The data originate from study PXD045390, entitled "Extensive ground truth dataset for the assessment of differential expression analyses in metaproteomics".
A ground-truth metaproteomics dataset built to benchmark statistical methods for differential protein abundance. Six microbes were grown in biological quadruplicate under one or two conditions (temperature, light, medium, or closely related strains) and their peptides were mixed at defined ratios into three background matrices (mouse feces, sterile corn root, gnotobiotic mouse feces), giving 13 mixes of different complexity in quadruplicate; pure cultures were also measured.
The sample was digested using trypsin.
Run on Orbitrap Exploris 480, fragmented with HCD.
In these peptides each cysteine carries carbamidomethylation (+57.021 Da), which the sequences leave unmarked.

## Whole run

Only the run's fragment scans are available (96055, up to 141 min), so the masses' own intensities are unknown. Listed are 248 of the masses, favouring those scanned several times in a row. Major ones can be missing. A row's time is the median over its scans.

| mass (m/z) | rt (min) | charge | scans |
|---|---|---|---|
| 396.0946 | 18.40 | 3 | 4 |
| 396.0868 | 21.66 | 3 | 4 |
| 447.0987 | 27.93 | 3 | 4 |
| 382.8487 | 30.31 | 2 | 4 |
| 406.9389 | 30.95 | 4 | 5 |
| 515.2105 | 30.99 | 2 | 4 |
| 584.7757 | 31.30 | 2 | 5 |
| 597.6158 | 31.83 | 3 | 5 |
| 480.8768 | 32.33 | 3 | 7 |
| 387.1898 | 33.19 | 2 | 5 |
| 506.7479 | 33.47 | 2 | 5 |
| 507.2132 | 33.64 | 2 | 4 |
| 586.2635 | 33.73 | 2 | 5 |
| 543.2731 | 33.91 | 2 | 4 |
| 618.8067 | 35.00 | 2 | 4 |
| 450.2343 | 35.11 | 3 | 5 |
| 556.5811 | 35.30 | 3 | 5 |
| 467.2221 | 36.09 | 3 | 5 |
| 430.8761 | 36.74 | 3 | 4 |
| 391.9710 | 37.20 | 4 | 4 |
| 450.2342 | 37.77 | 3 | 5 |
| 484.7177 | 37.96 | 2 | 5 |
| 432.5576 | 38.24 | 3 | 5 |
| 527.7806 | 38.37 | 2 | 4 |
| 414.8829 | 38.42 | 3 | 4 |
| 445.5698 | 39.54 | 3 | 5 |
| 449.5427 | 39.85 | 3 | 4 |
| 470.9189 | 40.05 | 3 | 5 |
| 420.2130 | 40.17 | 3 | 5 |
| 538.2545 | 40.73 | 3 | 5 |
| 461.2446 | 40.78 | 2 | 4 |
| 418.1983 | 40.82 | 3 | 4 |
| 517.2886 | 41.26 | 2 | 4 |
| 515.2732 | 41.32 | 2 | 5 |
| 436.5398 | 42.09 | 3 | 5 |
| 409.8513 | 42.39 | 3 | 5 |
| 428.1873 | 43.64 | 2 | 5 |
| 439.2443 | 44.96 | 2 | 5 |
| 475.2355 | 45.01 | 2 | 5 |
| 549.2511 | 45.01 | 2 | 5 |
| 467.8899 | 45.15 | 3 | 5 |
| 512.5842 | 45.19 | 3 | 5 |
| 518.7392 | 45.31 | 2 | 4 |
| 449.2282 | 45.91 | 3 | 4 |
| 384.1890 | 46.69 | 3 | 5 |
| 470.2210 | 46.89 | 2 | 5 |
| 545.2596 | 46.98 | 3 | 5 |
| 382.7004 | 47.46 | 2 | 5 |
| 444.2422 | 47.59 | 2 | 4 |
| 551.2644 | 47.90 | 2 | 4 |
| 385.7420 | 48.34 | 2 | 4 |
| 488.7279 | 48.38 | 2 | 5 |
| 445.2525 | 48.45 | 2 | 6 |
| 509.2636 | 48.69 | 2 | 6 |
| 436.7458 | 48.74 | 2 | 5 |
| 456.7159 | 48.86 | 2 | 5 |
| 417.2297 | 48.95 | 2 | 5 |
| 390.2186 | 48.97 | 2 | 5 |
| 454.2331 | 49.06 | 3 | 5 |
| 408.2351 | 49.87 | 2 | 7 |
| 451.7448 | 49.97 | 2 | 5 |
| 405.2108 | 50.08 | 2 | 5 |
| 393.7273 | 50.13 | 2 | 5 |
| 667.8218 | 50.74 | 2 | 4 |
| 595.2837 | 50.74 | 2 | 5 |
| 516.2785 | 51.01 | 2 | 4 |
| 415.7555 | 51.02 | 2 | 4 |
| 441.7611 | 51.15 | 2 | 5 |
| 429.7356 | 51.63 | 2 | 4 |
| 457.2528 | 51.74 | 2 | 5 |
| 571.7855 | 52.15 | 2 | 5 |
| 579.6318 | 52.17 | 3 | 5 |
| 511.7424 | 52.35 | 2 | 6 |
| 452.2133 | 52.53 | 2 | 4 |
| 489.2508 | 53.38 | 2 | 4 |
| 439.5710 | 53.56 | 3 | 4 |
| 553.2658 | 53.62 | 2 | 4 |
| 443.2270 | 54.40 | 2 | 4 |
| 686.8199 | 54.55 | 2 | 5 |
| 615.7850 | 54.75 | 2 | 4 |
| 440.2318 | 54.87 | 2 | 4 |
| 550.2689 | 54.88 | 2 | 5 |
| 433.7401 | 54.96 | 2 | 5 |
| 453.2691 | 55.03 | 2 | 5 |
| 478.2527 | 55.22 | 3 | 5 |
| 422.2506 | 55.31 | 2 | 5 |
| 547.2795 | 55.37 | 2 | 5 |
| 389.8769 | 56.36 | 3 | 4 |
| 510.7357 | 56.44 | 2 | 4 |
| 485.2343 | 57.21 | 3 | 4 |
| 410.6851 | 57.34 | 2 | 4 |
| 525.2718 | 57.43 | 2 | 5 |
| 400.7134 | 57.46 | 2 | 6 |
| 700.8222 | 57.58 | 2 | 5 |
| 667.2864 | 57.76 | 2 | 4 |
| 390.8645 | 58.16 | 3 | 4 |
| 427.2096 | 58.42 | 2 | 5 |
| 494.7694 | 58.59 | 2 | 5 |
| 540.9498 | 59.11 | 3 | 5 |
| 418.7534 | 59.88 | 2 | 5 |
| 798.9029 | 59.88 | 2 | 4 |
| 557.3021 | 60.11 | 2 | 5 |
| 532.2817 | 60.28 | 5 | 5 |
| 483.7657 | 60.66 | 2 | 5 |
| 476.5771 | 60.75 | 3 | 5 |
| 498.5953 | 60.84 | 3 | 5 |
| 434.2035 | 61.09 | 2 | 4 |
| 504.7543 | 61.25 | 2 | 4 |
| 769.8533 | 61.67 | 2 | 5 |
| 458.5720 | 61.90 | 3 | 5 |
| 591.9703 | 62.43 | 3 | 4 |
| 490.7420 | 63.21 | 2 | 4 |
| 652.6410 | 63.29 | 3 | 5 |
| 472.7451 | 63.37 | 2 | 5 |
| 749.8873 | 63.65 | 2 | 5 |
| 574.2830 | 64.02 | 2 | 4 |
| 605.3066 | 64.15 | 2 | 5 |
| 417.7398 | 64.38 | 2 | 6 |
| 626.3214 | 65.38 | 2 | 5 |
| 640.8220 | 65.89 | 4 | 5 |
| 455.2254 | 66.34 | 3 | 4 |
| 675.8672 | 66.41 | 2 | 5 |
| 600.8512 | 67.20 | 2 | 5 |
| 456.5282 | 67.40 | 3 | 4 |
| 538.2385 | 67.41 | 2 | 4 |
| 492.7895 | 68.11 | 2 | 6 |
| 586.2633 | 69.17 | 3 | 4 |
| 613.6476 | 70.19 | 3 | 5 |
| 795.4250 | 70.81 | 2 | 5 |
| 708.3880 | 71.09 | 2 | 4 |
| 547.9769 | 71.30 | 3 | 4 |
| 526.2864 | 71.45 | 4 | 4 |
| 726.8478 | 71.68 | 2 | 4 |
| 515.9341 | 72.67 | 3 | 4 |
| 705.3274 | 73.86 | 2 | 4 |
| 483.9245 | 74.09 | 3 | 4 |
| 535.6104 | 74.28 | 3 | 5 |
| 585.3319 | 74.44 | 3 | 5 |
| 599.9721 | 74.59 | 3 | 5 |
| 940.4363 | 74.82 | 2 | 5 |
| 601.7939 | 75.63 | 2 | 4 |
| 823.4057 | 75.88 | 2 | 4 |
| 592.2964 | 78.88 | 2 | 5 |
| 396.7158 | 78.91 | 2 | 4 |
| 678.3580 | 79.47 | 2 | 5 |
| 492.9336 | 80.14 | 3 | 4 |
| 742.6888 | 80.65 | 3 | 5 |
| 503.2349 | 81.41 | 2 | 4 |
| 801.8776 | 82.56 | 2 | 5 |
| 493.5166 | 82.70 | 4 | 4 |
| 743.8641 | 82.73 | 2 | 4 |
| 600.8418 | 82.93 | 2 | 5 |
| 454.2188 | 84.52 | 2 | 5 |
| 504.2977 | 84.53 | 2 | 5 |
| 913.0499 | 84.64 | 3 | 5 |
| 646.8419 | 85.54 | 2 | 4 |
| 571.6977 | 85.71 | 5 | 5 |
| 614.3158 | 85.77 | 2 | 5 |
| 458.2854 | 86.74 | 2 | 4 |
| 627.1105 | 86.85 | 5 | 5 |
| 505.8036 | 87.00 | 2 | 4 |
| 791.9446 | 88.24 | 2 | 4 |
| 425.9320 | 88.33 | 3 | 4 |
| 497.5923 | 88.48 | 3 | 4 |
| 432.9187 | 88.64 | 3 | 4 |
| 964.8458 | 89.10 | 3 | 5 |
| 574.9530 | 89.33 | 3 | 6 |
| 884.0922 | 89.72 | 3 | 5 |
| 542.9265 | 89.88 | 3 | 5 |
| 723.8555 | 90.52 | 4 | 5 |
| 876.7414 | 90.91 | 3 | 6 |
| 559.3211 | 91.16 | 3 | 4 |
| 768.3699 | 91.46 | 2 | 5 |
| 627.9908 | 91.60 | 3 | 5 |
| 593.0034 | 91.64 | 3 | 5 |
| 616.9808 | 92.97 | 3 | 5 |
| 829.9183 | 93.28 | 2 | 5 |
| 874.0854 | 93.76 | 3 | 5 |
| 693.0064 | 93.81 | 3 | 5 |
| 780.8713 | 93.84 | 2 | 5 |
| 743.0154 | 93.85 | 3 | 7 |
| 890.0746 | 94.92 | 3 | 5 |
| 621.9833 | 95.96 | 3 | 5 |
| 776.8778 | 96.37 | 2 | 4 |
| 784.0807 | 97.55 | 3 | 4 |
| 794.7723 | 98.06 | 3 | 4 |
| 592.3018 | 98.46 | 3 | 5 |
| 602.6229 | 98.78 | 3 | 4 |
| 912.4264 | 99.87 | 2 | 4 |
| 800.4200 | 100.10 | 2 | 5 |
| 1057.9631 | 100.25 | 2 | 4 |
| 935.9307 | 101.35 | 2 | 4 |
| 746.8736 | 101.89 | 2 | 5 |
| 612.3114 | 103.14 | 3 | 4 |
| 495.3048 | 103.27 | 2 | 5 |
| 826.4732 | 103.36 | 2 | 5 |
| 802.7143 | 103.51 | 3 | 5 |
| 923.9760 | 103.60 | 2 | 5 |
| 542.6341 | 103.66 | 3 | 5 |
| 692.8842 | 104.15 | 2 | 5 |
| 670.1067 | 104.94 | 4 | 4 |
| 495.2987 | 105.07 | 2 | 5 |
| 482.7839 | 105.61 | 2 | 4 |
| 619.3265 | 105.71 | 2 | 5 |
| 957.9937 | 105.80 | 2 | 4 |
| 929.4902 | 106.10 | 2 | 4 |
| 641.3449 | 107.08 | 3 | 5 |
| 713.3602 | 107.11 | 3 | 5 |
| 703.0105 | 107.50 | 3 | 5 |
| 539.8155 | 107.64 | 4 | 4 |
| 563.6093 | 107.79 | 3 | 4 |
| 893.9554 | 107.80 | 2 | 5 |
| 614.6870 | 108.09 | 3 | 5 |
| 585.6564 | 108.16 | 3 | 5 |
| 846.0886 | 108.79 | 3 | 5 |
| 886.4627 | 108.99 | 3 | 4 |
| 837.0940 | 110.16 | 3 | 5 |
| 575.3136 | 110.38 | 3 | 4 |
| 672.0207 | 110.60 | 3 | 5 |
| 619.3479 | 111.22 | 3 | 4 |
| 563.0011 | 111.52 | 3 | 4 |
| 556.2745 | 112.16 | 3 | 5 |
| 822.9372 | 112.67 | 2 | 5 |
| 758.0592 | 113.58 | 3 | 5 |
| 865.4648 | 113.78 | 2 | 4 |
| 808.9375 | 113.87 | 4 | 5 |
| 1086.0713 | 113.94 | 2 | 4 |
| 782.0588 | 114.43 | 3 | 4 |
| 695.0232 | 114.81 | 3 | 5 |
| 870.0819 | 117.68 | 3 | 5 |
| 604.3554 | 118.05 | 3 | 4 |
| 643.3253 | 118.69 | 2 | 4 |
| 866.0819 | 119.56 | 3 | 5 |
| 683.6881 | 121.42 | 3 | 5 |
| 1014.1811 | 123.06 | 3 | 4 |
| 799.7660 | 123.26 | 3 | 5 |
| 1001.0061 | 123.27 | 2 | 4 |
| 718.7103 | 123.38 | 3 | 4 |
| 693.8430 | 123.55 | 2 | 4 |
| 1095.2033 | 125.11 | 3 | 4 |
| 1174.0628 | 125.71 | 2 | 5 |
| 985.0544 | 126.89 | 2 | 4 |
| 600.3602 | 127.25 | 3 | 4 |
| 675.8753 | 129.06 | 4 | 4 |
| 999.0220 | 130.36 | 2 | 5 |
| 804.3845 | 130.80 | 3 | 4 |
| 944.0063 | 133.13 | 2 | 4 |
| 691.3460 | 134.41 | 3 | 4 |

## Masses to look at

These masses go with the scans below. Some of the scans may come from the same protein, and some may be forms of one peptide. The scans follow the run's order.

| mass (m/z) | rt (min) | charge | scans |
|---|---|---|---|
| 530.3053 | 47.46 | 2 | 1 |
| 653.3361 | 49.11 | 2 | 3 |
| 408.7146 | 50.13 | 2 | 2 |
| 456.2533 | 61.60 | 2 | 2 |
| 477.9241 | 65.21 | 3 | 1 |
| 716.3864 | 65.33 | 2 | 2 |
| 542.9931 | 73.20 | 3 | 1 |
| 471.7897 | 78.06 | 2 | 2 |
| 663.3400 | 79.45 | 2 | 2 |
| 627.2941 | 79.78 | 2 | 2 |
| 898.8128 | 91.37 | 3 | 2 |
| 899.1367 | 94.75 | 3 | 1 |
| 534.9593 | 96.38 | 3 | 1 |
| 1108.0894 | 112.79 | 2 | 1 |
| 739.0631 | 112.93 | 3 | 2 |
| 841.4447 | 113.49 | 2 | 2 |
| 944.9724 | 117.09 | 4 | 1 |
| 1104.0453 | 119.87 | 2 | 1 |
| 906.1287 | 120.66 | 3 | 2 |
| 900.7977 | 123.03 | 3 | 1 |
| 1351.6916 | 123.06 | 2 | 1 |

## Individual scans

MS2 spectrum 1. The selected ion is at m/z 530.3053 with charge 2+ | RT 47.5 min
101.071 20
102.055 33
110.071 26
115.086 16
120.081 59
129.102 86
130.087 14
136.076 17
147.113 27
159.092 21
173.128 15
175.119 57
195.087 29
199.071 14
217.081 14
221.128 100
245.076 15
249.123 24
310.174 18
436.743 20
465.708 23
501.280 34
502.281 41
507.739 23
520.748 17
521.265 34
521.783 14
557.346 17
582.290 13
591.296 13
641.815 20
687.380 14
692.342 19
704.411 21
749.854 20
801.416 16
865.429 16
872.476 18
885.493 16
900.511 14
Fragment ions:
| m/z | ion |
|---|---|
| 175.12 | y1+ +R |
| 557.35 | y5+ |
| 704.41 | y6+ +F |
| 885.49 | b9+ |
| 687.38 | y6-NH3+ |
| 900.51 | y8-NH3+ |
| 115.09 | a2+ |
| 120.08 | Imm-F |
Proposed peptide: AAGRFPLTAR
Conf.: 70%
Protein: Capsule polysaccharide export protein (pRL120461, Q1M403, Rhizobium johnstonii), if the peptide is right

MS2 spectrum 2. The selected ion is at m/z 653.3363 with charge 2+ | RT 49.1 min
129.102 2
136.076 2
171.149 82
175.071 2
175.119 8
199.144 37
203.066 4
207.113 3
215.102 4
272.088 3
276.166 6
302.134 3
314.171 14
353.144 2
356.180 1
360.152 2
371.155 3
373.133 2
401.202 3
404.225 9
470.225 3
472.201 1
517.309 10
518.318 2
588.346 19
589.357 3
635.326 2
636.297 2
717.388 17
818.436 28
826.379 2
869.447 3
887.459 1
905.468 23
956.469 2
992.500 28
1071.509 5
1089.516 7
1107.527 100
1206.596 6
Fragment ions:
| m/z | ion |
|---|---|
| 175.12 | y1+ +R |
| 276.17 | y2+ +T |
| 404.23 | y3+ +Q |
| 517.31 | y4+ +L |
| 588.35 | y5+ +A |
| 717.39 | y6+ +E |
| 818.44 | y7+ +T |
| 905.47 | y8+ +S |
| 992.50 | y9+ +S |
| 1107.53 | y10+ +D |
| 1206.60 | y11+ +V |
| 199.14 | b2+ +VV |
| 314.17 | b3+ +D |
| 401.20 | b4+ +S |
| 887.46 | y8-H2O+ |
| 1089.52 | y10-H2O+ |
| 470.23 | b5-H2O+ |
| 171.15 | a2+ |
| 175.07 | internal SS |
| 203.07 | internal DS |
| 215.10 | internal VD |
| 302.13 | internal VDS |
Proposed peptide: VVDSSTEALQTR
Conf.: 99%
Protein: Capsule polysaccharide export protein (pRL120461, Q1M403, Rhizobium johnstonii)

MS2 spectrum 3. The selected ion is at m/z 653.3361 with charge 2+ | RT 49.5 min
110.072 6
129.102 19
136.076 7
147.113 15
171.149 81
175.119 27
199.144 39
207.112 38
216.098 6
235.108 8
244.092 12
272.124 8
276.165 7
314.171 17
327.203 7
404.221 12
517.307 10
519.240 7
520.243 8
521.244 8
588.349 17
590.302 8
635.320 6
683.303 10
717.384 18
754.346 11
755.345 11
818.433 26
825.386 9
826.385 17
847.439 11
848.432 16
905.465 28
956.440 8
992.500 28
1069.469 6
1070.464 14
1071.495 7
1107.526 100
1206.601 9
The same precursor as scan 2 and at about the same time. Shared peaks include that scan's y4+, y5+, y6+, y7+, y8+, y9+, y10+ and y11+.
Fragment ions:
| m/z | ion |
|---|---|
| 175.12 | y1+ +R |
| 276.17 | y2+ +T |
| 404.22 | y3+ +Q |
| 517.31 | y4+ +L |
| 588.35 | y5+ +A |
| 717.38 | y6+ +E |
| 818.43 | y7+ +T |
| 905.47 | y8+ +S |
| 992.50 | y9+ +S |
| 1107.53 | y10+ +D |
| 1206.60 | y11+ +V |
| 199.14 | b2+ +VV |
| 314.17 | b3+ +D |
| 171.15 | a2+ |
Proposed peptide: VVDSSTEALQTR
Conf.: 99%
Protein: Capsule polysaccharide export protein (pRL120461, Q1M403, Rhizobium johnstonii)

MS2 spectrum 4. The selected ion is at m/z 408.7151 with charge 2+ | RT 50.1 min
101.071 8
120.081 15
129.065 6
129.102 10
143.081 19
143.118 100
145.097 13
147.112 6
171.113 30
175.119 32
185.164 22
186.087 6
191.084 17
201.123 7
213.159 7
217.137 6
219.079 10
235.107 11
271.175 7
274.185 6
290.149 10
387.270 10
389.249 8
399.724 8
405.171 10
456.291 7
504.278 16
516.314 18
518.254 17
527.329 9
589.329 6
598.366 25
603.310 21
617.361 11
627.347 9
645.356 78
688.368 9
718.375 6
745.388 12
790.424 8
Fragment ions:
| m/z | ion |
|---|---|
| 175.12 | y1+ +R |
| 290.15 | y2+ +D |
| 405.17 | y3+ +D |
| 518.25 | y4+ +L |
| 688.37 | y6+ +GL |
| 745.39 | y7+ +G |
| 129.07 | b2+ +AG |
| 186.09 | b3+ +G |
| 101.07 | a2+ |
Proposed peptide: AGGLLDDR
Conf.: 99%
Protein: Capsule polysaccharide export protein (pRL120461, Q1M403, Rhizobium johnstonii)

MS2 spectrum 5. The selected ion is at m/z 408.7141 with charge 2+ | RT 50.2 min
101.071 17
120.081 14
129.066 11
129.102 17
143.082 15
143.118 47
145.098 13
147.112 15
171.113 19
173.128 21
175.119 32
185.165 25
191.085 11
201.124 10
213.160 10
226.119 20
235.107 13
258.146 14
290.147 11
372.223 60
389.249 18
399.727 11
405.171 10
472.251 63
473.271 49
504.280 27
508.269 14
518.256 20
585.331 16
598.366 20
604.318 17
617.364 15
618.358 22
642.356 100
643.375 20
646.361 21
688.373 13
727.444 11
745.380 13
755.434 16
Same precursor as scan 4 and at about the same time. Shared peaks include that scan's b2+, y1+, y2+, y3+, y4+, y6+ and y7+.
Fragment ions:
| m/z | ion |
|---|---|
| 175.12 | y1+ +R |
| 290.15 | y2+ +D |
| 405.17 | y3+ +D |
| 518.26 | y4+ +L |
| 688.37 | y6+ +GL |
| 745.38 | y7+ +G |
| 129.07 | b2+ +AG |
| 101.07 | a2+ |
Proposed peptide: AGGLLDDR
Conf.: 90%
Protein: Capsule polysaccharide export protein (pRL120461, Q1M403, Rhizobium johnstonii)

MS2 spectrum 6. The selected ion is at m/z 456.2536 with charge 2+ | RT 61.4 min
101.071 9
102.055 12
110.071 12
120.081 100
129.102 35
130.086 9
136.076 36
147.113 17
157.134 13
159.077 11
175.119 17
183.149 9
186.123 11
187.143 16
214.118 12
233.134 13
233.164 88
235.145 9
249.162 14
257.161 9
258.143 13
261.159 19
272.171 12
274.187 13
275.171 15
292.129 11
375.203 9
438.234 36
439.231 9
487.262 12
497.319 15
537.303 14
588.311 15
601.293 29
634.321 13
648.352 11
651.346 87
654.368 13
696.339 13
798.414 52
Fragment ions:
| m/z | ion |
|---|---|
| 147.11 | y1+ +K |
| 275.17 | y2+ +Q |
| 438.23 | y3+ +Y |
| 537.30 | y4+ +V |
| 651.35 | y5+ +N |
| 798.41 | y6+ +F |
| 261.16 | b2+ +LF |
| 375.20 | b3+ +N |
| 129.10 | y1-H2O+ |
| 130.09 | y1-NH3+ |
| 257.16 | y2-H2O+ |
| 258.14 | y2-NH3+ |
| 634.32 | y5-NH3+ |
| 233.16 | a2+ |
| 186.12 | internal NV-CO |
| 214.12 | internal NV |
| 292.13 | internal YQ |
| 101.07 | Imm-Q |
| 120.08 | Imm-F |
| 136.08 | Imm-Y |
Proposed peptide: LFNVYQK
Conf.: 99%
Protein: Capsule polysaccharide export protein (pRL120461, Q1M403, Rhizobium johnstonii)

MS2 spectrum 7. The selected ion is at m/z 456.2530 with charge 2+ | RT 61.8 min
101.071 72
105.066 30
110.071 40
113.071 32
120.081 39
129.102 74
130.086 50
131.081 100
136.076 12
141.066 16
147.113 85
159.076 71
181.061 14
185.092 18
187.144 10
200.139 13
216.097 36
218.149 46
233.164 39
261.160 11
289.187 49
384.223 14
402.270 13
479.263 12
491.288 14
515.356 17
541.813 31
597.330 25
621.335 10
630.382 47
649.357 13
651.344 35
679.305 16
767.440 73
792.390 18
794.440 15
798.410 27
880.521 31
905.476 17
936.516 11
Same precursor as scan 6 and at about the same time. Recurring here: that scan's b2+, y1+, y5+ and y6+.
Fragment ions:
| m/z | ion |
|---|---|
| 147.11 | y1+ +K |
| 651.34 | y5+ |
| 798.41 | y6+ +F |
| 261.16 | b2+ +LF |
| 129.10 | y1-H2O+ |
| 130.09 | y1-NH3+ |
| 233.16 | a2+ |
| 101.07 | Imm-Q |
| 120.08 | Imm-F |
| 136.08 | Imm-Y |
Proposed peptide: LFNVYQK
Conf.: 90%
Protein: Capsule polysaccharide export protein (pRL120461, Q1M403, Rhizobium johnstonii)
Likely co-fragmented peptide: ASQTTLHDLIAAK (3+, m/z 456.92): b2+ 159.08, y2+ 218.15, y3+ 289.19, y4+ 402.27, y5+ 515.36, y6+ 630.38, y7+ 767.44, y8+ 880.52

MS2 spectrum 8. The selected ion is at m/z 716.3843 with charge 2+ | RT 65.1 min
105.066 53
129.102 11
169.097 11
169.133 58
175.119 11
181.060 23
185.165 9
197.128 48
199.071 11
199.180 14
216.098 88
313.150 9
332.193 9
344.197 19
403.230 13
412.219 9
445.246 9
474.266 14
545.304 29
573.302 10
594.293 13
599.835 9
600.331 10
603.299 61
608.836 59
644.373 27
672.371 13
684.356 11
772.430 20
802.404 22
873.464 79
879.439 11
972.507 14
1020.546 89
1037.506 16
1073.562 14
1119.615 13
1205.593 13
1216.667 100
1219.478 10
Fragment ions:
| m/z | ion |
|---|---|
| 332.19 | y3+ +NAK |
| 403.23 | y4+ +A |
| 474.27 | y5+ +A |
| 545.30 | y6+ +A |
| 644.37 | y7+ +V |
| 772.43 | y8+ +Q |
| 1020.55 | y10+ +FT |
| 1119.62 | y11+ +V |
| 1216.67 | y12+ +P |
| 608.84 | y12++ |
| 216.10 | b2+ +SQ |
| 313.15 | b3+ +P |
| 412.22 | b4+ +V |
| 129.10 | y1-H2O+ |
| 599.84 | y12-H2O++ |
| 199.07 | b2-NH3+ |
| 169.13 | internal PV-CO |
| 197.13 | internal PV |
| 344.20 | internal PVF |
| 445.25 | internal PVFT |
| 573.30 | internal PVFTQ |
| 672.37 | internal PVFTQV |
Proposed peptide: SQPVFTQVAAANAK
Conf.: 99%
Protein: Capsule polysaccharide export protein (pRL120461, Q1M403, Rhizobium johnstonii)

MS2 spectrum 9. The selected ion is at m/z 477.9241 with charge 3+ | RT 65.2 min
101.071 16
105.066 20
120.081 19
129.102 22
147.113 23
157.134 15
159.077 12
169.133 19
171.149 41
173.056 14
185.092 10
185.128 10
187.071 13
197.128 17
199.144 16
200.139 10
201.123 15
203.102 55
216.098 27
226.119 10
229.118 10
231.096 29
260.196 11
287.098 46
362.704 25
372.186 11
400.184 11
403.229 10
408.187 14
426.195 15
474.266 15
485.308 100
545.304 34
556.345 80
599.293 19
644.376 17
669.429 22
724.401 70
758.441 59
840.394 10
Same neutral mass as scan 8, in a different charge state and at about the same time. Shared peaks include scan 8's b2+, y4+, y5+, y6+ and y7+.
Fragment ions:
| m/z | ion |
|---|---|
| 147.11 | y1+ +K |
| 403.23 | y4+ +ANA |
| 474.27 | y5+ +A |
| 545.30 | y6+ +A |
| 644.38 | y7+ +V |
| 216.10 | b2+ +SQ |
| 129.10 | y1-H2O+ |
| 200.14 | y2-H2O+ |
| 201.12 | y2-NH3+ |
| 101.07 | Imm-Q |
| 120.08 | Imm-F |
Proposed peptide: SQPVFTQVAAANAK
Conf.: 90%
Protein: Capsule polysaccharide export protein (pRL120461, Q1M403, Rhizobium johnstonii)

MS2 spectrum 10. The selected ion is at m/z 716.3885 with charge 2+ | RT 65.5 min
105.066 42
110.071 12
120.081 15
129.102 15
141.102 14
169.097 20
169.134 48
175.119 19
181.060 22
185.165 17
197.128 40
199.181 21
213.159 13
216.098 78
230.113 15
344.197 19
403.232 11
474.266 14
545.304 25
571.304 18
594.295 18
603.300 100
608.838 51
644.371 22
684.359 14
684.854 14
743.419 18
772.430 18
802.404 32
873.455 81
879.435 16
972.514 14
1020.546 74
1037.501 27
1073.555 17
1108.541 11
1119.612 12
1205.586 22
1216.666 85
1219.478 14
Same precursor as scan 8 and at about the same time. Shared peaks include that scan's y5+, y6+, y7+, y8+, y10+, y11+, y12+ and y12++.
Fragment ions:
| m/z | ion |
|---|---|
| 403.23 | y4+ |
| 474.27 | y5+ +A |
| 545.30 | y6+ +A |
| 644.37 | y7+ +V |
| 772.43 | y8+ +Q |
| 1020.55 | y10+ +FT |
| 1119.61 | y11+ +V |
| 1216.67 | y12+ +P |
| 608.84 | y12++ |
| 216.10 | b2+ +SQ |
| 129.10 | y1-H2O+ |
| 344.20 | internal PVF |
| 120.08 | Imm-F |
Proposed peptide: SQPVFTQVAAANAK
Conf.: 90%
Protein: Capsule polysaccharide export protein (pRL120461, Q1M403, Rhizobium johnstonii)

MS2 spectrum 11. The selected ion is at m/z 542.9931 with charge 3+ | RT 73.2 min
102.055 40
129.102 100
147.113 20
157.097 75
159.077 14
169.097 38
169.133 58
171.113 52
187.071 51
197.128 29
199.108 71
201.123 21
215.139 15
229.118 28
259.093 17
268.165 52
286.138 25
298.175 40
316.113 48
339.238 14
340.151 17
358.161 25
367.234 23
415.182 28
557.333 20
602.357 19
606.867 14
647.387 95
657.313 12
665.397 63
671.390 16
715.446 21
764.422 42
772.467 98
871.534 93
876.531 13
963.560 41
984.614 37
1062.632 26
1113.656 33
Fragment ions:
| m/z | ion |
|---|---|
| 647.39 | y5+ |
| 876.53 | y7+ +TK |
| 963.56 | y8+ +S |
| 1062.63 | y9+ +V |
| 665.40 | y12++ +PAV |
| 199.11 | b2+ +TP |
| 298.18 | b3+ +V |
| 171.11 | a2+ |
| 268.17 | internal VPA |
| 367.23 | internal VPAV |
Proposed peptide: TPVPAVVSTKPVIYR
Conf.: 90%
Protein: Capsule polysaccharide export protein (pRL120461, Q1M403, Rhizobium johnstonii)
Likely co-fragmented peptide: VGEEVEIVGIRPTTK (3+, m/z 542.97): y1+ 147.11, b2+ 157.10, b3+ 286.14, b4+ 415.18, y5+ 602.36, y6+ 715.45, y7+ 772.47, y8+ 871.53, y9+ 984.61, y10+ 1113.66

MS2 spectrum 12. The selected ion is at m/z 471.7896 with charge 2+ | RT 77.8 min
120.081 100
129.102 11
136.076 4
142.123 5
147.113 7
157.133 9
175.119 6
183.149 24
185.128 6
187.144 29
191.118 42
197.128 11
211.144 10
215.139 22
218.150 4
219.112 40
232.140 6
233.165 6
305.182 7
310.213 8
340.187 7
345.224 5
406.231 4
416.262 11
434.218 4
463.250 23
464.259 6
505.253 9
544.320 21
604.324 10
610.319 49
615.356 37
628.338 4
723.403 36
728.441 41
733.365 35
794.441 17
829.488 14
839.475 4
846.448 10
Fragment ions:
| m/z | ion |
|---|---|
| 175.12 | y1+ +R |
| 232.14 | y2+ +G |
| 345.22 | y3+ +L |
| 416.26 | y4+ +A |
| 544.32 | y5+ +Q |
| 615.36 | y6+ +A |
| 728.44 | y7+ +L |
| 829.49 | y8+ +T |
| 215.14 | b2+ +LT |
| 197.13 | b2-H2O+ |
| 310.21 | b3-H2O+ |
| 187.14 | a2+ |
Proposed peptide: LTLAQALGR
Conf.: 99%
Protein: Capsule polysaccharide export protein (pRL120461, Q1M403, Rhizobium johnstonii)
Likely co-fragmented peptide: FAIFGTSAK (2+, m/z 471.26): y1+ 147.11, y2+ 218.15, b2+ 219.11, y3+ 305.18, y4+ 406.23, y5+ 463.25, y6+ 610.32, y7+ 723.40, y8+ 794.44

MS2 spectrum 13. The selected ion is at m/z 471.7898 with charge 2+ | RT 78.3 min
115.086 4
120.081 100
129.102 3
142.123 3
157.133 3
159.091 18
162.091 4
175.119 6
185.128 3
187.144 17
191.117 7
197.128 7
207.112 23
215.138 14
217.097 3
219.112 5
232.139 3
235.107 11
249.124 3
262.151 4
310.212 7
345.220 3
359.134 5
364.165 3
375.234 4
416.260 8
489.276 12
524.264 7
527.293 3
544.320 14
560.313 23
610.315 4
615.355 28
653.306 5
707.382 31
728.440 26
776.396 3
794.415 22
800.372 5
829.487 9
The same precursor as scan 12 and at about the same time. The peaks in common include that scan's y1+, y2+, y3+, y4+, y5+, y6+, y7+ and y8+.
Fragment ions:
| m/z | ion |
|---|---|
| 175.12 | y1+ +R |
| 232.14 | y2+ +G |
| 345.22 | y3+ +L |
| 416.26 | y4+ +A |
| 544.32 | y5+ +Q |
| 615.36 | y6+ +A |
| 728.44 | y7+ +L |
| 829.49 | y8+ +T |
| 215.14 | b2+ +LT |
| 527.29 | y5-NH3+ |
| 197.13 | b2-H2O+ |
| 310.21 | b3-H2O+ |
| 187.14 | a2+ |
Proposed peptide: LTLAQALGR
Conf.: 99%
Protein: Capsule polysaccharide export protein (pRL120461, Q1M403, Rhizobium johnstonii)
Likely co-fragmented peptide: FSFANLSR (2+, m/z 471.24): b2+ 235.11, y2+ 262.15, y3+ 375.23, y4+ 489.28, y5+ 560.31, y6+ 707.38, y7+ 794.42

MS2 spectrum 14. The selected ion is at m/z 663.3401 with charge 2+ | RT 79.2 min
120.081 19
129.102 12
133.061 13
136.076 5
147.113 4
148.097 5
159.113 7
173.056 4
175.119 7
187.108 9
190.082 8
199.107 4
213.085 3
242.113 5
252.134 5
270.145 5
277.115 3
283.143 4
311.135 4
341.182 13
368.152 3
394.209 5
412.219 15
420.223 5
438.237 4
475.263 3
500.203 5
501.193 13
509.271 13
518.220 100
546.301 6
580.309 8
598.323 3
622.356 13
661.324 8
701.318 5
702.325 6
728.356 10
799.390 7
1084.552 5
Fragment ions:
| m/z | ion |
|---|---|
| 133.06 | y1+ +N |
| 190.08 | y2+ +G |
| 277.12 | y3+ +S |
| 518.22 | y6+ +PGS |
| 728.36 | y8+ +PI |
| 799.39 | y9+ +A |
| 187.11 | b2+ +SV |
| 598.32 | b7+ |
| 173.06 | y2-NH3+ |
| 501.19 | y6-NH3+ |
| 438.24 | b5-H2O+ |
| 509.27 | b6-H2O+ |
| 580.31 | b7-H2O+ |
| 159.11 | a2+ |
| 199.11 | internal PT |
| 242.11 | internal PGS |
| 252.13 | internal PTA-H2O |
| 270.15 | internal PTA |
| 341.18 | internal PTAA |
| 412.22 | internal PTAAA |
Proposed peptide: SVPTAAAPIPGSSGN
Conf.: 99%
Protein: Capsule polysaccharide export protein (pRL120461, Q1M403, Rhizobium johnstonii)

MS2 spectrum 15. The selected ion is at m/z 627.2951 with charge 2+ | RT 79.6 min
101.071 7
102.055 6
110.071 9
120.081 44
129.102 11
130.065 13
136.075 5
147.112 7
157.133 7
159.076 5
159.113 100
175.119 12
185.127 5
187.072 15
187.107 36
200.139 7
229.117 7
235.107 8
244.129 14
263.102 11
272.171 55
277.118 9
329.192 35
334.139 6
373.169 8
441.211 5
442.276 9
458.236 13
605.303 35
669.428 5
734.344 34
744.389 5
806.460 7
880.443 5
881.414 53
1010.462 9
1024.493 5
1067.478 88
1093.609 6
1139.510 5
Fragment ions:
| m/z | ion |
|---|---|
| 175.12 | y1+ +R |
| 329.19 | y3+ +PG |
| 458.24 | y4+ +E |
| 605.30 | y5+ +F |
| 734.34 | y6+ +E |
| 881.41 | y7+ +F |
| 441.21 | y7++ |
| 1010.46 | y8+ +E |
| 1067.48 | y9+ +G |
| 187.11 | b2+ +SV |
| 244.13 | b3+ +G |
| 373.17 | b4+ +E |
| 159.11 | a2+ |
| 159.08 | internal GE-CO |
| 187.07 | internal GE |
| 277.12 | internal EF |
| 334.14 | internal GEF |
| 102.06 | Imm-E |
| 120.08 | Imm-F |
Proposed peptide: SVGEFEFEPGR
Conf.: 99%
Protein: Capsule polysaccharide export protein (pRL120461, Q1M403, Rhizobium johnstonii)

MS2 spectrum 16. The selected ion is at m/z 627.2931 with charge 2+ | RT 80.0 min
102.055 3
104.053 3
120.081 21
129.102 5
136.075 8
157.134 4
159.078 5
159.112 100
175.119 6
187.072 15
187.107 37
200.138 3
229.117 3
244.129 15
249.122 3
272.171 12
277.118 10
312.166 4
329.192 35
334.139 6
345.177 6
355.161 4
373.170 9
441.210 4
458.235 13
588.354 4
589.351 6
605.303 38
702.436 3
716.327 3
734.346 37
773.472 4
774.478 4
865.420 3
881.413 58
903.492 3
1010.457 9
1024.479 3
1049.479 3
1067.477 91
The same precursor as scan 15 and at about the same time. The peaks in common include that scan's y3+, y4+, y5+, y6+, y7+, y7++, y8+ and y9+.
Fragment ions:
| m/z | ion |
|---|---|
| 175.12 | y1+ +R |
| 329.19 | y3+ +PG |
| 458.24 | y4+ +E |
| 605.30 | y5+ +F |
| 734.35 | y6+ +E |
| 881.41 | y7+ +F |
| 441.21 | y7++ |
| 1010.46 | y8+ +E |
| 1067.48 | y9+ +G |
| 187.11 | b2+ +SV |
| 244.13 | b3+ +G |
| 373.17 | b4+ +E |
| 312.17 | y3-NH3+ |
| 355.16 | b4-H2O+ |
| 159.11 | a2+ |
| 345.18 | a4+ |
| 187.07 | internal GE |
| 249.12 | internal EF-CO |
| 277.12 | internal EF |
| 334.14 | internal GEF |
| 102.06 | Imm-E |
| 120.08 | Imm-F |
Proposed peptide: SVGEFEFEPGR
Conf.: 99%
Protein: Capsule polysaccharide export protein (pRL120461, Q1M403, Rhizobium johnstonii)

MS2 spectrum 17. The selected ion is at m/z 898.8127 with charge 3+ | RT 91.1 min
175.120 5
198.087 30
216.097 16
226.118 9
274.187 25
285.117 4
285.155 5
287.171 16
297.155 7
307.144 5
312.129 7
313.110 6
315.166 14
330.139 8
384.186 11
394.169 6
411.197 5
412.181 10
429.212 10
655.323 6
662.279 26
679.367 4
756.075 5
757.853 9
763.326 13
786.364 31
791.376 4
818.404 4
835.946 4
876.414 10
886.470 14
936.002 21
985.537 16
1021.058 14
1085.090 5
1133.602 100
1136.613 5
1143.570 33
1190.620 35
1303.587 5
Fragment ions:
| m/z | ion |
|---|---|
| 175.12 | y1+ +R |
| 274.19 | y2+ +V |
| 679.37 | y13++ |
| 835.95 | y16++ +VVD |
| 886.47 | y17++ +T |
| 936.00 | y18++ +V |
| 985.54 | y19++ +V |
| 1021.06 | y20++ +A |
| 1085.09 | y21++ +Q |
| 1133.60 | y22++ +P |
| 1190.62 | y23++ +N |
| 216.10 | b3+ +GSA |
| 315.17 | b4+ +V |
| 429.21 | b5+ +N |
| 198.09 | b3-H2O+ |
| 297.16 | b4-H2O+ |
| 411.20 | b5-H2O+ |
| 412.18 | b5-NH3+ |
| 287.17 | a4+ |
| 226.12 | internal PQ |
| 285.16 | internal AVN |
Proposed peptide: GSAVNPQAVVTVVDRPSSGITVNGDVR
Conf.: 90%
Protein: Capsule polysaccharide export protein (pRL120461, Q1M403, Rhizobium johnstonii)

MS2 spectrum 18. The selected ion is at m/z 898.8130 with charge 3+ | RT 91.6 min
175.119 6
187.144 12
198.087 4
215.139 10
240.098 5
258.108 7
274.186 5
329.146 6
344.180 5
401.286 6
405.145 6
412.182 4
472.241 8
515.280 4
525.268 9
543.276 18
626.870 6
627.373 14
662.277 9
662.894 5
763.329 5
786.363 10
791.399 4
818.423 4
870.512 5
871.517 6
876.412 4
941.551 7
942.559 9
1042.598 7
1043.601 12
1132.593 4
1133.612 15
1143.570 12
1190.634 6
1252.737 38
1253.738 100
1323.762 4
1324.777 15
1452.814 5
Same precursor as scan 17 and at about the same time. Shared peaks include that scan's y1+, y2+, y22++ and y23++.
Fragment ions:
| m/z | ion |
|---|---|
| 175.12 | y1+ +R |
| 274.19 | y2+ +V |
| 1133.61 | y22++ |
| 1190.63 | y23++ +N |
| 198.09 | b3-H2O+ |
| 412.18 | b5-NH3+ |
Proposed peptide: GSAVNPQAVVTVVDRPSSGITVNGDVR
Conf.: 60%
Protein: Capsule polysaccharide export protein (pRL120461, Q1M403, Rhizobium johnstonii), if the peptide is right
Likely co-fragmented peptide: TIEQAPLTANNAAVIIR (2+, m/z 898.00): b2+ 215.14, b3+ 344.18, y3+ 401.29, b4+ 472.24, b5+ 543.28, y8+ 870.51, y9+ 941.55, y10+ 1042.60, y12+ 1252.74

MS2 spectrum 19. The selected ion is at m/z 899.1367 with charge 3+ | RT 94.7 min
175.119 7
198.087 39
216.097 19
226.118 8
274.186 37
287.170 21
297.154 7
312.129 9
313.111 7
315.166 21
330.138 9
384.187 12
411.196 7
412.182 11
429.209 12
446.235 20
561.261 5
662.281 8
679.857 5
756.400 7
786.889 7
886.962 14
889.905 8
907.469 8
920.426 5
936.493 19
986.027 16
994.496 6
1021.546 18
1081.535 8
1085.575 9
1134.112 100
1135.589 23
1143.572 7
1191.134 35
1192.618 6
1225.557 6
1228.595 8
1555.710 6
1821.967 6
Relative to scan 17, the neutral mass is about 0.97 Da heavier. The peaks in common include scan 17's b3+, b4+, b5+, y1+ and y2+. Shifted by that mass, divided by the ion's charge: scan 17's y13++ to 679.86, y17++ to 886.96, y18++ to 936.49, y19++ to 986.03, y20++ to 1021.55.
Fragment ions:
| m/z | ion |
|---|---|
| 175.12 | y1+ +R |
| 274.19 | y2+ +V |
| 446.24 | y4+ +GD |
| 561.26 | y5+ +N[+0.9840] |
| 679.86 | y13++ |
| 886.96 | y17++ |
| 936.49 | y18++ +V |
| 986.03 | y19++ +V |
| 1021.55 | y20++ +A |
| 1085.58 | y21++ +Q |
| 1134.11 | y22++ +P |
| 1191.13 | y23++ +N |
| 216.10 | b3+ +GSA |
| 315.17 | b4+ +V |
| 429.21 | b5+ +N |
| 1821.97 | b19+ |
| 198.09 | b3-H2O+ |
| 297.15 | b4-H2O+ |
| 411.20 | b5-H2O+ |
| 412.18 | b5-NH3+ |
| 287.17 | a4+ |
| 226.12 | internal PQ |
Proposed peptide: GSAVNPQAVVTVVDRPSSGITVN[+0.9840]GDVR
Conf.: 98%
Protein: Capsule polysaccharide export protein (pRL120461, Q1M403, Rhizobium johnstonii)

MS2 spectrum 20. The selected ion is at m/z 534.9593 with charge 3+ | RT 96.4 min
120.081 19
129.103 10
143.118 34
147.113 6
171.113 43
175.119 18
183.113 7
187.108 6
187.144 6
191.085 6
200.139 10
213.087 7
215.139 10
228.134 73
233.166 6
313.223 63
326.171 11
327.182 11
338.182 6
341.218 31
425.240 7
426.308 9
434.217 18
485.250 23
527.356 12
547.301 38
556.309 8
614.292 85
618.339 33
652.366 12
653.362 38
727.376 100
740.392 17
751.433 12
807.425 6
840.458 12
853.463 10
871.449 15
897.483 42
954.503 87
Fragment ions:
| m/z | ion |
|---|---|
| 175.12 | y1+ +R |
| 434.22 | y3+ +MQ |
| 547.30 | y4+ +L |
| 618.34 | y5+ +A |
| 871.45 | b8+ |
| 652.37 | b6-H2O+ |
| 327.18 | b6-NH3++ |
| 187.11 | a2+ |
Proposed peptide: VDLKDVSNLALMQR selected as M+1
Conf.: 90%
Protein: Capsule polysaccharide export protein (pRL120461, Q1M403, Rhizobium johnstonii)

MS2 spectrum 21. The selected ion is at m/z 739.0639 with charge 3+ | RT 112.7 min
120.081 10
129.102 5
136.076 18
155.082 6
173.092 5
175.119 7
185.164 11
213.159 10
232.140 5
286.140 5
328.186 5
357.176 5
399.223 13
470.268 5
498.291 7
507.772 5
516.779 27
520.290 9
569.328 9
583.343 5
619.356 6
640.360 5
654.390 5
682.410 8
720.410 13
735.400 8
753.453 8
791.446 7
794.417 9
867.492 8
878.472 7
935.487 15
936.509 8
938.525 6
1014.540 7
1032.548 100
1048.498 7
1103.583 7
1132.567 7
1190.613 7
Fragment ions:
| m/z | ion |
|---|---|
| 175.12 | y1+ +R |
| 520.29 | y4+ +TLM |
| 619.36 | y5+ +V |
| 720.41 | y6+ +T |
| 791.45 | y7+ +A |
| 878.47 | y8+ +S |
| 935.49 | y9+ +G |
| 1032.55 | y10+ +P |
| 516.78 | y10++ |
| 1103.58 | y11+ +A |
| 1190.61 | y12+ +S |
| 213.16 | b2+ +VL |
| 328.19 | b3+ +D |
| 399.22 | b4+ +A |
| 498.29 | b5+ +V |
| 569.33 | b6+ +A |
| 682.41 | b7+ +L |
| 753.45 | b8+ +A |
| 867.49 | b10+ +GG |
| 938.53 | b11+ +A |
| 1014.54 | y10-H2O+ |
| 507.77 | y10-H2O++ |
| 185.16 | a2+ |
| 155.08 | internal PG |
| 173.09 | internal AT |
| 286.14 | internal DAV |
| 357.18 | internal DAVA |
Proposed peptide: VLDAVALAGGASSAPGSATVTLMR
Conf.: 99%
Protein: Capsule polysaccharide export protein (pRL120461, Q1M403, Rhizobium johnstonii)

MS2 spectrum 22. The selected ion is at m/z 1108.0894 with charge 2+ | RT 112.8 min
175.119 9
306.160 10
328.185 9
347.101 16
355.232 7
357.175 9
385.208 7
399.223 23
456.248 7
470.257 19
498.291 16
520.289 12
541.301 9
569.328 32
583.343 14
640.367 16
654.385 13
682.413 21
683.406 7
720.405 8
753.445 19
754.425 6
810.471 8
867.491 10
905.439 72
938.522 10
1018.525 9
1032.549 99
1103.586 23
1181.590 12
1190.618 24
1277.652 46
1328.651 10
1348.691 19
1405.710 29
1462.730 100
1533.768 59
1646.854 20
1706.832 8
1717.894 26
Same neutral mass as scan 21, in a different charge state and at about the same time. Shared peaks include that scan's b10+, b11+, y1+, y4+, y6+, y10+, y11+ and y12+.
Fragment ions:
| m/z | ion |
|---|---|
| 175.12 | y1+ +R |
| 306.16 | y2+ +M |
| 520.29 | y4+ +TL |
| 720.41 | y6+ +TV |
| 1032.55 | y10+ |
| 1103.59 | y11+ +A |
| 1190.62 | y12+ +S |
| 1277.65 | y13+ +S |
| 1348.69 | y14+ +A |
| 1405.71 | y15+ +G |
| 1462.73 | y16+ +G |
| 1533.77 | y17+ +A |
| 1646.85 | y18+ +L |
| 1717.89 | y19+ +A |
| 328.19 | b3+ +VLD |
| 399.22 | b4+ +A |
| 498.29 | b5+ +V |
| 569.33 | b6+ +A |
| 682.41 | b7+ +L |
| 753.45 | b8+ +A |
| 810.47 | b9+ +G |
| 867.49 | b10+ +G |
| 938.52 | b11+ +A |
| 355.23 | internal AVAL |
| 357.18 | internal DAVA |
Proposed peptide: VLDAVALAGGASSAPGSATVTLMR
Conf.: 99%
Protein: Capsule polysaccharide export protein (pRL120461, Q1M403, Rhizobium johnstonii)

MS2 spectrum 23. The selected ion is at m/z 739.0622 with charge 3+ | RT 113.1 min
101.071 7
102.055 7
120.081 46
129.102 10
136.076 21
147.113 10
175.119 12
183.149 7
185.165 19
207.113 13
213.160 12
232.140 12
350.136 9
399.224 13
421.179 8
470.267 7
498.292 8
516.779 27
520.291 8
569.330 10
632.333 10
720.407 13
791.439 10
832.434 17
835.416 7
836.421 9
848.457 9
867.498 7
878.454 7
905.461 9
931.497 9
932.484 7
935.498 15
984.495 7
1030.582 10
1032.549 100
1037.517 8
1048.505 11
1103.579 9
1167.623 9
Same neutral mass as scan 22, in a different charge state and at about the same time. Recurring here: scan 22's b5+, b6+, b10+, y1+, y4+, y6+, y10+ and y11+.
Fragment ions:
| m/z | ion |
|---|---|
| 175.12 | y1+ +R |
| 520.29 | y4+ +TLM |
| 720.41 | y6+ +TV |
| 791.44 | y7+ +A |
| 935.50 | y9+ +GS |
| 1032.55 | y10+ +P |
| 516.78 | y10++ |
| 1103.58 | y11+ +A |
| 213.16 | b2+ +VL |
| 399.22 | b4+ +DA |
| 498.29 | b5+ +V |
| 569.33 | b6+ +A |
| 867.50 | b10+ |
| 185.17 | a2+ |
Proposed peptide: VLDAVALAGGASSAPGSATVTLMR
Conf.: 99%
Protein: Capsule polysaccharide export protein (pRL120461, Q1M403, Rhizobium johnstonii)

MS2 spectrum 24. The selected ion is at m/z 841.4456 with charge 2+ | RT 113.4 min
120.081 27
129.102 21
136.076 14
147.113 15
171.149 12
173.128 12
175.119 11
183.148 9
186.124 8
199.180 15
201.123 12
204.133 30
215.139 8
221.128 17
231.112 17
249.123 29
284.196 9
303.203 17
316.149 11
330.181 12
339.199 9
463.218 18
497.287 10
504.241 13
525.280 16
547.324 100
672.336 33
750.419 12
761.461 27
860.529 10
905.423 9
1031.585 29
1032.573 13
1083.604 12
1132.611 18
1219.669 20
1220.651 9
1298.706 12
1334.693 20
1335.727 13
Fragment ions:
| m/z | ion |
|---|---|
| 147.11 | y1+ +K |
| 204.13 | y2+ +G |
| 303.20 | y3+ +V |
| 547.32 | y5+ +PF |
| 761.46 | y7+ +TL |
| 860.53 | y8+ +V |
| 1031.59 | y10+ +GN |
| 1219.67 | y12+ +ST |
| 1334.69 | y13+ +D |
| 249.12 | b2+ +FT |
| 463.22 | b4+ +VD |
| 129.10 | y1-H2O+ |
| 186.12 | y2-H2O+ |
| 231.11 | b2-H2O+ |
| 330.18 | b3-H2O+ |
| 221.13 | a2+ |
| 173.13 | internal TV-CO |
| 201.12 | internal TV |
| 215.14 | internal TL |
| 316.15 | internal TVD |
| 120.08 | Imm-F |
Proposed peptide: FTVDSTGNVTLPFVGK
Conf.: 99%
Protein: Capsule polysaccharide export protein (pRL120461, Q1M403, Rhizobium johnstonii)

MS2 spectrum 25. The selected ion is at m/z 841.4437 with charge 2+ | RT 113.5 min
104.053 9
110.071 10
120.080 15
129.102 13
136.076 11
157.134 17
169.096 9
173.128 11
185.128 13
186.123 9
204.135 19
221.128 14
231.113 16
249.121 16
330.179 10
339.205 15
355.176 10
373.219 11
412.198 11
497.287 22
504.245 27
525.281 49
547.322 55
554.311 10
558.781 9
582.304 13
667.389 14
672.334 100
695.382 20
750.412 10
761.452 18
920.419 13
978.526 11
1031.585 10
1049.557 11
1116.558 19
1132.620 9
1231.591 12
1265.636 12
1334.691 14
Same precursor as scan 24 and at about the same time. Recurring here: scan 24's b2+, y2+, y5+, y7+, y10+ and y13+.
Fragment ions:
| m/z | ion |
|---|---|
| 204.14 | y2+ +GK |
| 547.32 | y5+ +PFV |
| 761.45 | y7+ +TL |
| 1031.59 | y10+ +GNV |
| 1334.69 | y13+ +DST |
| 249.12 | b2+ +FT |
| 129.10 | y1-H2O+ |
| 186.12 | y2-H2O+ |
| 231.11 | b2-H2O+ |
| 330.18 | b3-H2O+ |
| 221.13 | a2+ |
| 120.08 | Imm-F |
Proposed peptide: FTVDSTGNVTLPFVGK
Conf.: 90%
Protein: Capsule polysaccharide export protein (pRL120461, Q1M403, Rhizobium johnstonii)

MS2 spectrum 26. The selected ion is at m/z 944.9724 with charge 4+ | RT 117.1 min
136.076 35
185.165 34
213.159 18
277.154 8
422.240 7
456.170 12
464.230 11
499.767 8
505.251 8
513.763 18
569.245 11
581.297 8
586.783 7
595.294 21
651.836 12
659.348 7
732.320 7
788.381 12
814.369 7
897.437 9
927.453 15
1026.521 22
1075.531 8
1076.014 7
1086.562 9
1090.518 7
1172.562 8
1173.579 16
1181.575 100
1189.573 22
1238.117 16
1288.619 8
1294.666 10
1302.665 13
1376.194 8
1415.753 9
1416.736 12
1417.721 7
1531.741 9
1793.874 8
Fragment ions:
| m/z | ion |
|---|---|
| 422.24 | y4+ |
| 1086.56 | y10+ |
| 1173.58 | y11+ +S |
| 1288.62 | y12+ +D |
| 1531.74 | y14+ +DK |
| 1793.87 | y16+ +YV |
| 897.44 | y16++ |
| 1075.53 | y19++ +DQI |
| 1181.58 | y21++ +PD |
| 1238.12 | y22++ +L |
| 1376.19 | y24++ +YL |
| 213.16 | b2+ +VI |
| 927.45 | b8+ |
| 464.23 | b8++ |
| 1026.52 | b9+ +V |
| 513.76 | b9++ |
| 1189.57 | b10+ +Y |
| 595.29 | b10++ |
| 1302.67 | b11+ +L |
| 651.84 | b11++ |
| 1415.75 | b12+ +L |
| 277.15 | y2-NH3+ |
| 505.25 | b9-NH3++ |
| 1172.56 | b10-NH3+ |
| 586.78 | b10-NH3++ |
| 185.17 | a2+ |
| 456.17 | internal PDDQ |
| 732.32 | internal PDDQIY |
| 136.08 | Imm-Y |
Proposed peptide: VIDDNKQNVYLLPDDQIYVDKDSPTFTAFGAFK
Conf.: 90%
Protein: Capsule polysaccharide export protein (pRL120461, Q1M403, Rhizobium johnstonii)

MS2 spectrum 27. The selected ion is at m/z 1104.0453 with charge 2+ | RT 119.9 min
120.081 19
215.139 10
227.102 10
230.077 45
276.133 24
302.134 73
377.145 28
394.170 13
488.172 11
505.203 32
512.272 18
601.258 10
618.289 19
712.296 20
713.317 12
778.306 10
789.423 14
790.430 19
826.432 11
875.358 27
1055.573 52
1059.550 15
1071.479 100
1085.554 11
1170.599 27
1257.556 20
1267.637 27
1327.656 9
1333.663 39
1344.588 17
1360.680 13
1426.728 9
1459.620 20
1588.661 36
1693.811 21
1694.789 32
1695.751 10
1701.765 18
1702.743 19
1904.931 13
Fragment ions: -
Proposed peptide: not identified
Some peaks fit a peptide that may have been co-isolated: DNFQIEDSWPVYCEEFK (2+, m/z 1103.48): b2+ 230.08, b3+ 377.15, b4+ 505.20, b5+ 618.29, y5+ 712.30, y6+ 875.36, y8+ 1071.48, y9+ 1257.56, y10+ 1344.59, y11+ 1459.62, y12+ 1588.66

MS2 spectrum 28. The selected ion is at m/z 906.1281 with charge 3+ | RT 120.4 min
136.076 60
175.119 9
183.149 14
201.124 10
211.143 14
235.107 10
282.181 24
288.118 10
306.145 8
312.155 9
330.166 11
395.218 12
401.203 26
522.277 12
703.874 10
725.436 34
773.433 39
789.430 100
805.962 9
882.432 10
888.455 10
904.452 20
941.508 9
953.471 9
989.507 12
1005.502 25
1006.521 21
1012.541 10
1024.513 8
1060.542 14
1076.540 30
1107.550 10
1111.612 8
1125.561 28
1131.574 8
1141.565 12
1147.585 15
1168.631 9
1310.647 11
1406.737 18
Fragment ions:
| m/z | ion |
|---|---|
| 175.12 | y1+ +R |
| 789.43 | y7+ |
| 395.22 | y7++ |
| 904.45 | y8+ +D |
| 1005.50 | y9+ +T |
| 1076.54 | y10+ +A |
| 1147.59 | y11+ +A |
| 1310.65 | y12+ +Y |
| 201.12 | b2+ +LS |
| 330.17 | b3+ +E |
| 401.20 | b4+ +A |
| 882.43 | b9+ |
| 953.47 | b10+ +A |
| 1024.51 | b11+ +A |
| 1125.56 | b12+ +T |
| 1406.74 | b15+ +PLA |
| 725.44 | y7-CH4SO+ |
| 941.51 | y9-CH4SO+ |
| 1012.54 | y10-CH4SO+ |
| 312.16 | b3-H2O+ |
| 1107.55 | b12-H2O+ |
| 183.15 | internal PL-CO |
| 211.14 | internal PL |
| 235.11 | internal AY |
| 282.18 | internal PLA |
| 288.12 | internal SEA |
| 306.15 | internal AYA |
| 136.08 | Imm-Y |
Proposed peptide: LSEAPMGPVAATPLAYAATDPGLSLM[+15.9949]R
Conf.: 99%
Protein: Capsule polysaccharide export protein (pRL120461, Q1M403, Rhizobium johnstonii)

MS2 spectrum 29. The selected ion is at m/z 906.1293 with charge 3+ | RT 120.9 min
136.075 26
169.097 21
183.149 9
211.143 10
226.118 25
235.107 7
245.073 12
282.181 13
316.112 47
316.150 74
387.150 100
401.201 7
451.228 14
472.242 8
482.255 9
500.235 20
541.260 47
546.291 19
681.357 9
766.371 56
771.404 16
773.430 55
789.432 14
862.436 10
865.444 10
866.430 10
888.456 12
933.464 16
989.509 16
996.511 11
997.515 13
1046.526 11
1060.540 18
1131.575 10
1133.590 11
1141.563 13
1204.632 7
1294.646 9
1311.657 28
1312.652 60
Fragment ions:
| m/z | ion |
|---|---|
| 773.43 | y7+ |
| 888.46 | y8+ +D |
| 989.51 | y9+ +T |
| 1060.54 | y10+ +A |
| 1131.58 | y11+ +A |
| 1294.65 | y12+ +Y |
| 401.20 | b4+ |
| 865.44 | y17-H2O++ |
| 282.18 | internal PLA |
| 136.08 | Imm-Y |
Proposed peptide: LSEAPM[+15.9949]GPVAATPLAYAATDPGLSLMR
Conf.: 90%
Protein: Capsule polysaccharide export protein (pRL120461, Q1M403, Rhizobium johnstonii)
Likely co-fragmented peptide: DEAAIPTTFVPQPQPAE (2+, m/z 905.94): b3+ 316.11, y3+ 316.15, b4+ 387.15, b5+ 500.24, y5+ 541.26, y7+ 766.37, y12+ 1311.66

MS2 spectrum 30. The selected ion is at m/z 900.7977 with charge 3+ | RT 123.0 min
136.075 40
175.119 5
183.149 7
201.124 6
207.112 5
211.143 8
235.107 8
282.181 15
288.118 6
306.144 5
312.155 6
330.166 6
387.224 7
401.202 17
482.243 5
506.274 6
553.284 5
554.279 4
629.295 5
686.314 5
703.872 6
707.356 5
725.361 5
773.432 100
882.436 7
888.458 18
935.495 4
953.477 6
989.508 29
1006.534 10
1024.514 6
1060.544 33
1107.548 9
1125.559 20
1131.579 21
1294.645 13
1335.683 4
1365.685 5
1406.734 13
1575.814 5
Against scan 28, the neutral mass is about 15.99 Da lighter. Recurring here: that scan's b3+, b4+, b9+, b10+, b11+, b12+, b15+ and y1+. Shifted by that mass, divided by the ion's charge: scan 28's y7+ to 773.43, y7++ to 387.22, y8+ to 888.46, y9+ to 989.51, y10+ to 1060.54.
Fragment ions:
| m/z | ion |
|---|---|
| 175.12 | y1+ +R |
| 506.27 | y4+ +SLM |
| 773.43 | y7+ +PGL |
| 387.22 | y7++ |
| 888.46 | y8+ +D |
| 989.51 | y9+ +T |
| 1060.54 | y10+ +A |
| 1131.58 | y11+ +A |
| 1294.65 | y12+ +Y |
| 1365.69 | y13+ +A |
| 1575.81 | y15+ +PL |
| 201.12 | b2+ +LS |
| 330.17 | b3+ +E |
| 401.20 | b4+ +A |
| 629.30 | b6+ +PM |
| 686.31 | b7+ +G |
| 882.44 | b9+ +PV |
| 953.48 | b10+ +A |
| 1024.51 | b11+ +A |
| 1125.56 | b12+ +T |
| 1335.68 | b14+ +PL |
| 1406.73 | b15+ +A |
| 312.16 | b3-H2O+ |
| 1107.55 | b12-H2O+ |
| 183.15 | internal PL-CO |
| 207.11 | internal AY-CO |
| 211.14 | internal PL |
| 235.11 | internal AY |
| 282.18 | internal PLA |
| 288.12 | internal SEA |
| 306.14 | internal AYA |
| 482.24 | internal PMGPV |
| 136.08 | Imm-Y |
Proposed peptide: LSEAPMGPVAATPLAYAATDPGLSLMR
Conf.: 99%
Protein: Capsule polysaccharide export protein (pRL120461, Q1M403, Rhizobium johnstonii)

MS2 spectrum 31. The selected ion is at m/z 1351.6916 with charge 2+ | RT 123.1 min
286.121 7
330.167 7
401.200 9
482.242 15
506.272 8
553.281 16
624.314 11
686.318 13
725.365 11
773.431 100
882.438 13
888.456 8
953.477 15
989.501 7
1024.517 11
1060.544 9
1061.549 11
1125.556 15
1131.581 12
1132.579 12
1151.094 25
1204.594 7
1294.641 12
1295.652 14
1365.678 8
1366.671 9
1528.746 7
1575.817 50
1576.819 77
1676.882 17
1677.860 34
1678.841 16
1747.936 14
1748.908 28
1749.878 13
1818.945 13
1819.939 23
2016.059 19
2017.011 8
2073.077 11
Fragment ions:
| m/z | ion |
|---|---|
| 506.27 | y4+ |
| 773.43 | y7+ +PGL |
| 888.46 | y8+ +D |
| 989.50 | y9+ +T |
| 1060.54 | y10+ +A |
| 1131.58 | y11+ +A |
| 1294.64 | y12+ +Y |
| 1365.68 | y13+ +A |
| 1575.82 | y15+ +PL |
| 1676.88 | y16+ +T |
| 1818.95 | y18+ +AA |
| 330.17 | b3+ +LSE |
| 401.20 | b4+ +A |
| 686.32 | b7+ +PMG |
| 882.44 | b9+ +PV |
| 953.48 | b10+ +A |
| 1024.52 | b11+ +A |
| 1125.56 | b12+ +T |
| 1204.59 | b13-H2O+ |
| 286.12 | internal PMG |
| 482.24 | internal PMGPV |
| 553.28 | internal PMGPVA |
| 1061.55 | y10+ isotope |
| 1132.58 | y11+ isotope |
| 1295.65 | y12+ isotope |
| 1366.67 | y13+ isotope |
| 1576.82 | y15+ isotope |
| 1819.94 | y18+ isotope |
Proposed peptide: LSEAPMGPVAATPLAYAATDPGLSLMR selected as M+2
Conf.: 99%
Protein: Capsule polysaccharide export protein (pRL120461, Q1M403, Rhizobium johnstonii)

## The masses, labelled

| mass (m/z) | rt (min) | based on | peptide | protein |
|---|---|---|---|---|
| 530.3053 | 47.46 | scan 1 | AAGRFPLTAR (uncertain) | Capsule polysaccharide export protein (Q1M403), if the peptide is right |
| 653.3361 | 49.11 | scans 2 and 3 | VVDSSTEALQTR | Capsule polysaccharide export protein (Q1M403) |
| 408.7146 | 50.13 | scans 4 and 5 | AGGLLDDR | Capsule polysaccharide export protein (Q1M403) |
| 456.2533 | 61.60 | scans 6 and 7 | LFNVYQK | Capsule polysaccharide export protein (Q1M403) |
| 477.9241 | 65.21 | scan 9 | SQPVFTQVAAANAK | Capsule polysaccharide export protein (Q1M403) |
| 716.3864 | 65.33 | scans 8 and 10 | SQPVFTQVAAANAK | Capsule polysaccharide export protein (Q1M403) |
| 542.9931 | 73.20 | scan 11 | TPVPAVVSTKPVIYR | Capsule polysaccharide export protein (Q1M403) |
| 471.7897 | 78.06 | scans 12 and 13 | LTLAQALGR | Capsule polysaccharide export protein (Q1M403) |
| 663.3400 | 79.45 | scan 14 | SVPTAAAPIPGSSGN | Capsule polysaccharide export protein (Q1M403) |
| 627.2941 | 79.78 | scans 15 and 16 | SVGEFEFEPGR | Capsule polysaccharide export protein (Q1M403) |
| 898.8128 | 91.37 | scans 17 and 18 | GSAVNPQAVVTVVDRPSSGITVNGDVR | Capsule polysaccharide export protein (Q1M403) |
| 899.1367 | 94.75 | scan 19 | GSAVNPQAVVTVVDRPSSGITVN[+0.9840]GDVR | Capsule polysaccharide export protein (Q1M403) |
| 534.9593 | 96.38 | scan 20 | VDLKDVSNLALMQR selected as M+1 | Capsule polysaccharide export protein (Q1M403) |
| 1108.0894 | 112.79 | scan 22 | VLDAVALAGGASSAPGSATVTLMR | Capsule polysaccharide export protein (Q1M403) |
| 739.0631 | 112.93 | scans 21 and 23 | VLDAVALAGGASSAPGSATVTLMR | Capsule polysaccharide export protein (Q1M403) |
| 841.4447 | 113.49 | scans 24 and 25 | FTVDSTGNVTLPFVGK | Capsule polysaccharide export protein (Q1M403) |
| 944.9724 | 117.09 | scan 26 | VIDDNKQNVYLLPDDQIYVDKDSPTFTAFGAFK | Capsule polysaccharide export protein (Q1M403) |
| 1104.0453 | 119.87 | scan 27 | no label | - |
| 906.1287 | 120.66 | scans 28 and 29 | LSEAPMGPVAATPLAYAATDPGLSLM[+15.9949]R | Capsule polysaccharide export protein (Q1M403) |
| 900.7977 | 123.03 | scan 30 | LSEAPMGPVAATPLAYAATDPGLSLMR | Capsule polysaccharide export protein (Q1M403) |
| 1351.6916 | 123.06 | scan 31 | LSEAPMGPVAATPLAYAATDPGLSLMR selected as M+2 | Capsule polysaccharide export protein (Q1M403) |

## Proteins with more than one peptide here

- Scans 2, 3, 4, 5, 6, 7, 8, 9, 10, 11, 12, 13, 14, 15, 16, 17, 19, 20, 21, 22, 23, 24, 25, 26, 28, 29, 30 and 31: 14 peptides of Capsule polysaccharide export protein (pRL120461, Q1M403, Rhizobium johnstonii). These scans cover residues 45-71, 112-127, 130-141, 148-174, 188-211, 223-283, 294-336 and 358-379 of its 379 residues. Scans 1 and 18 may belong here too.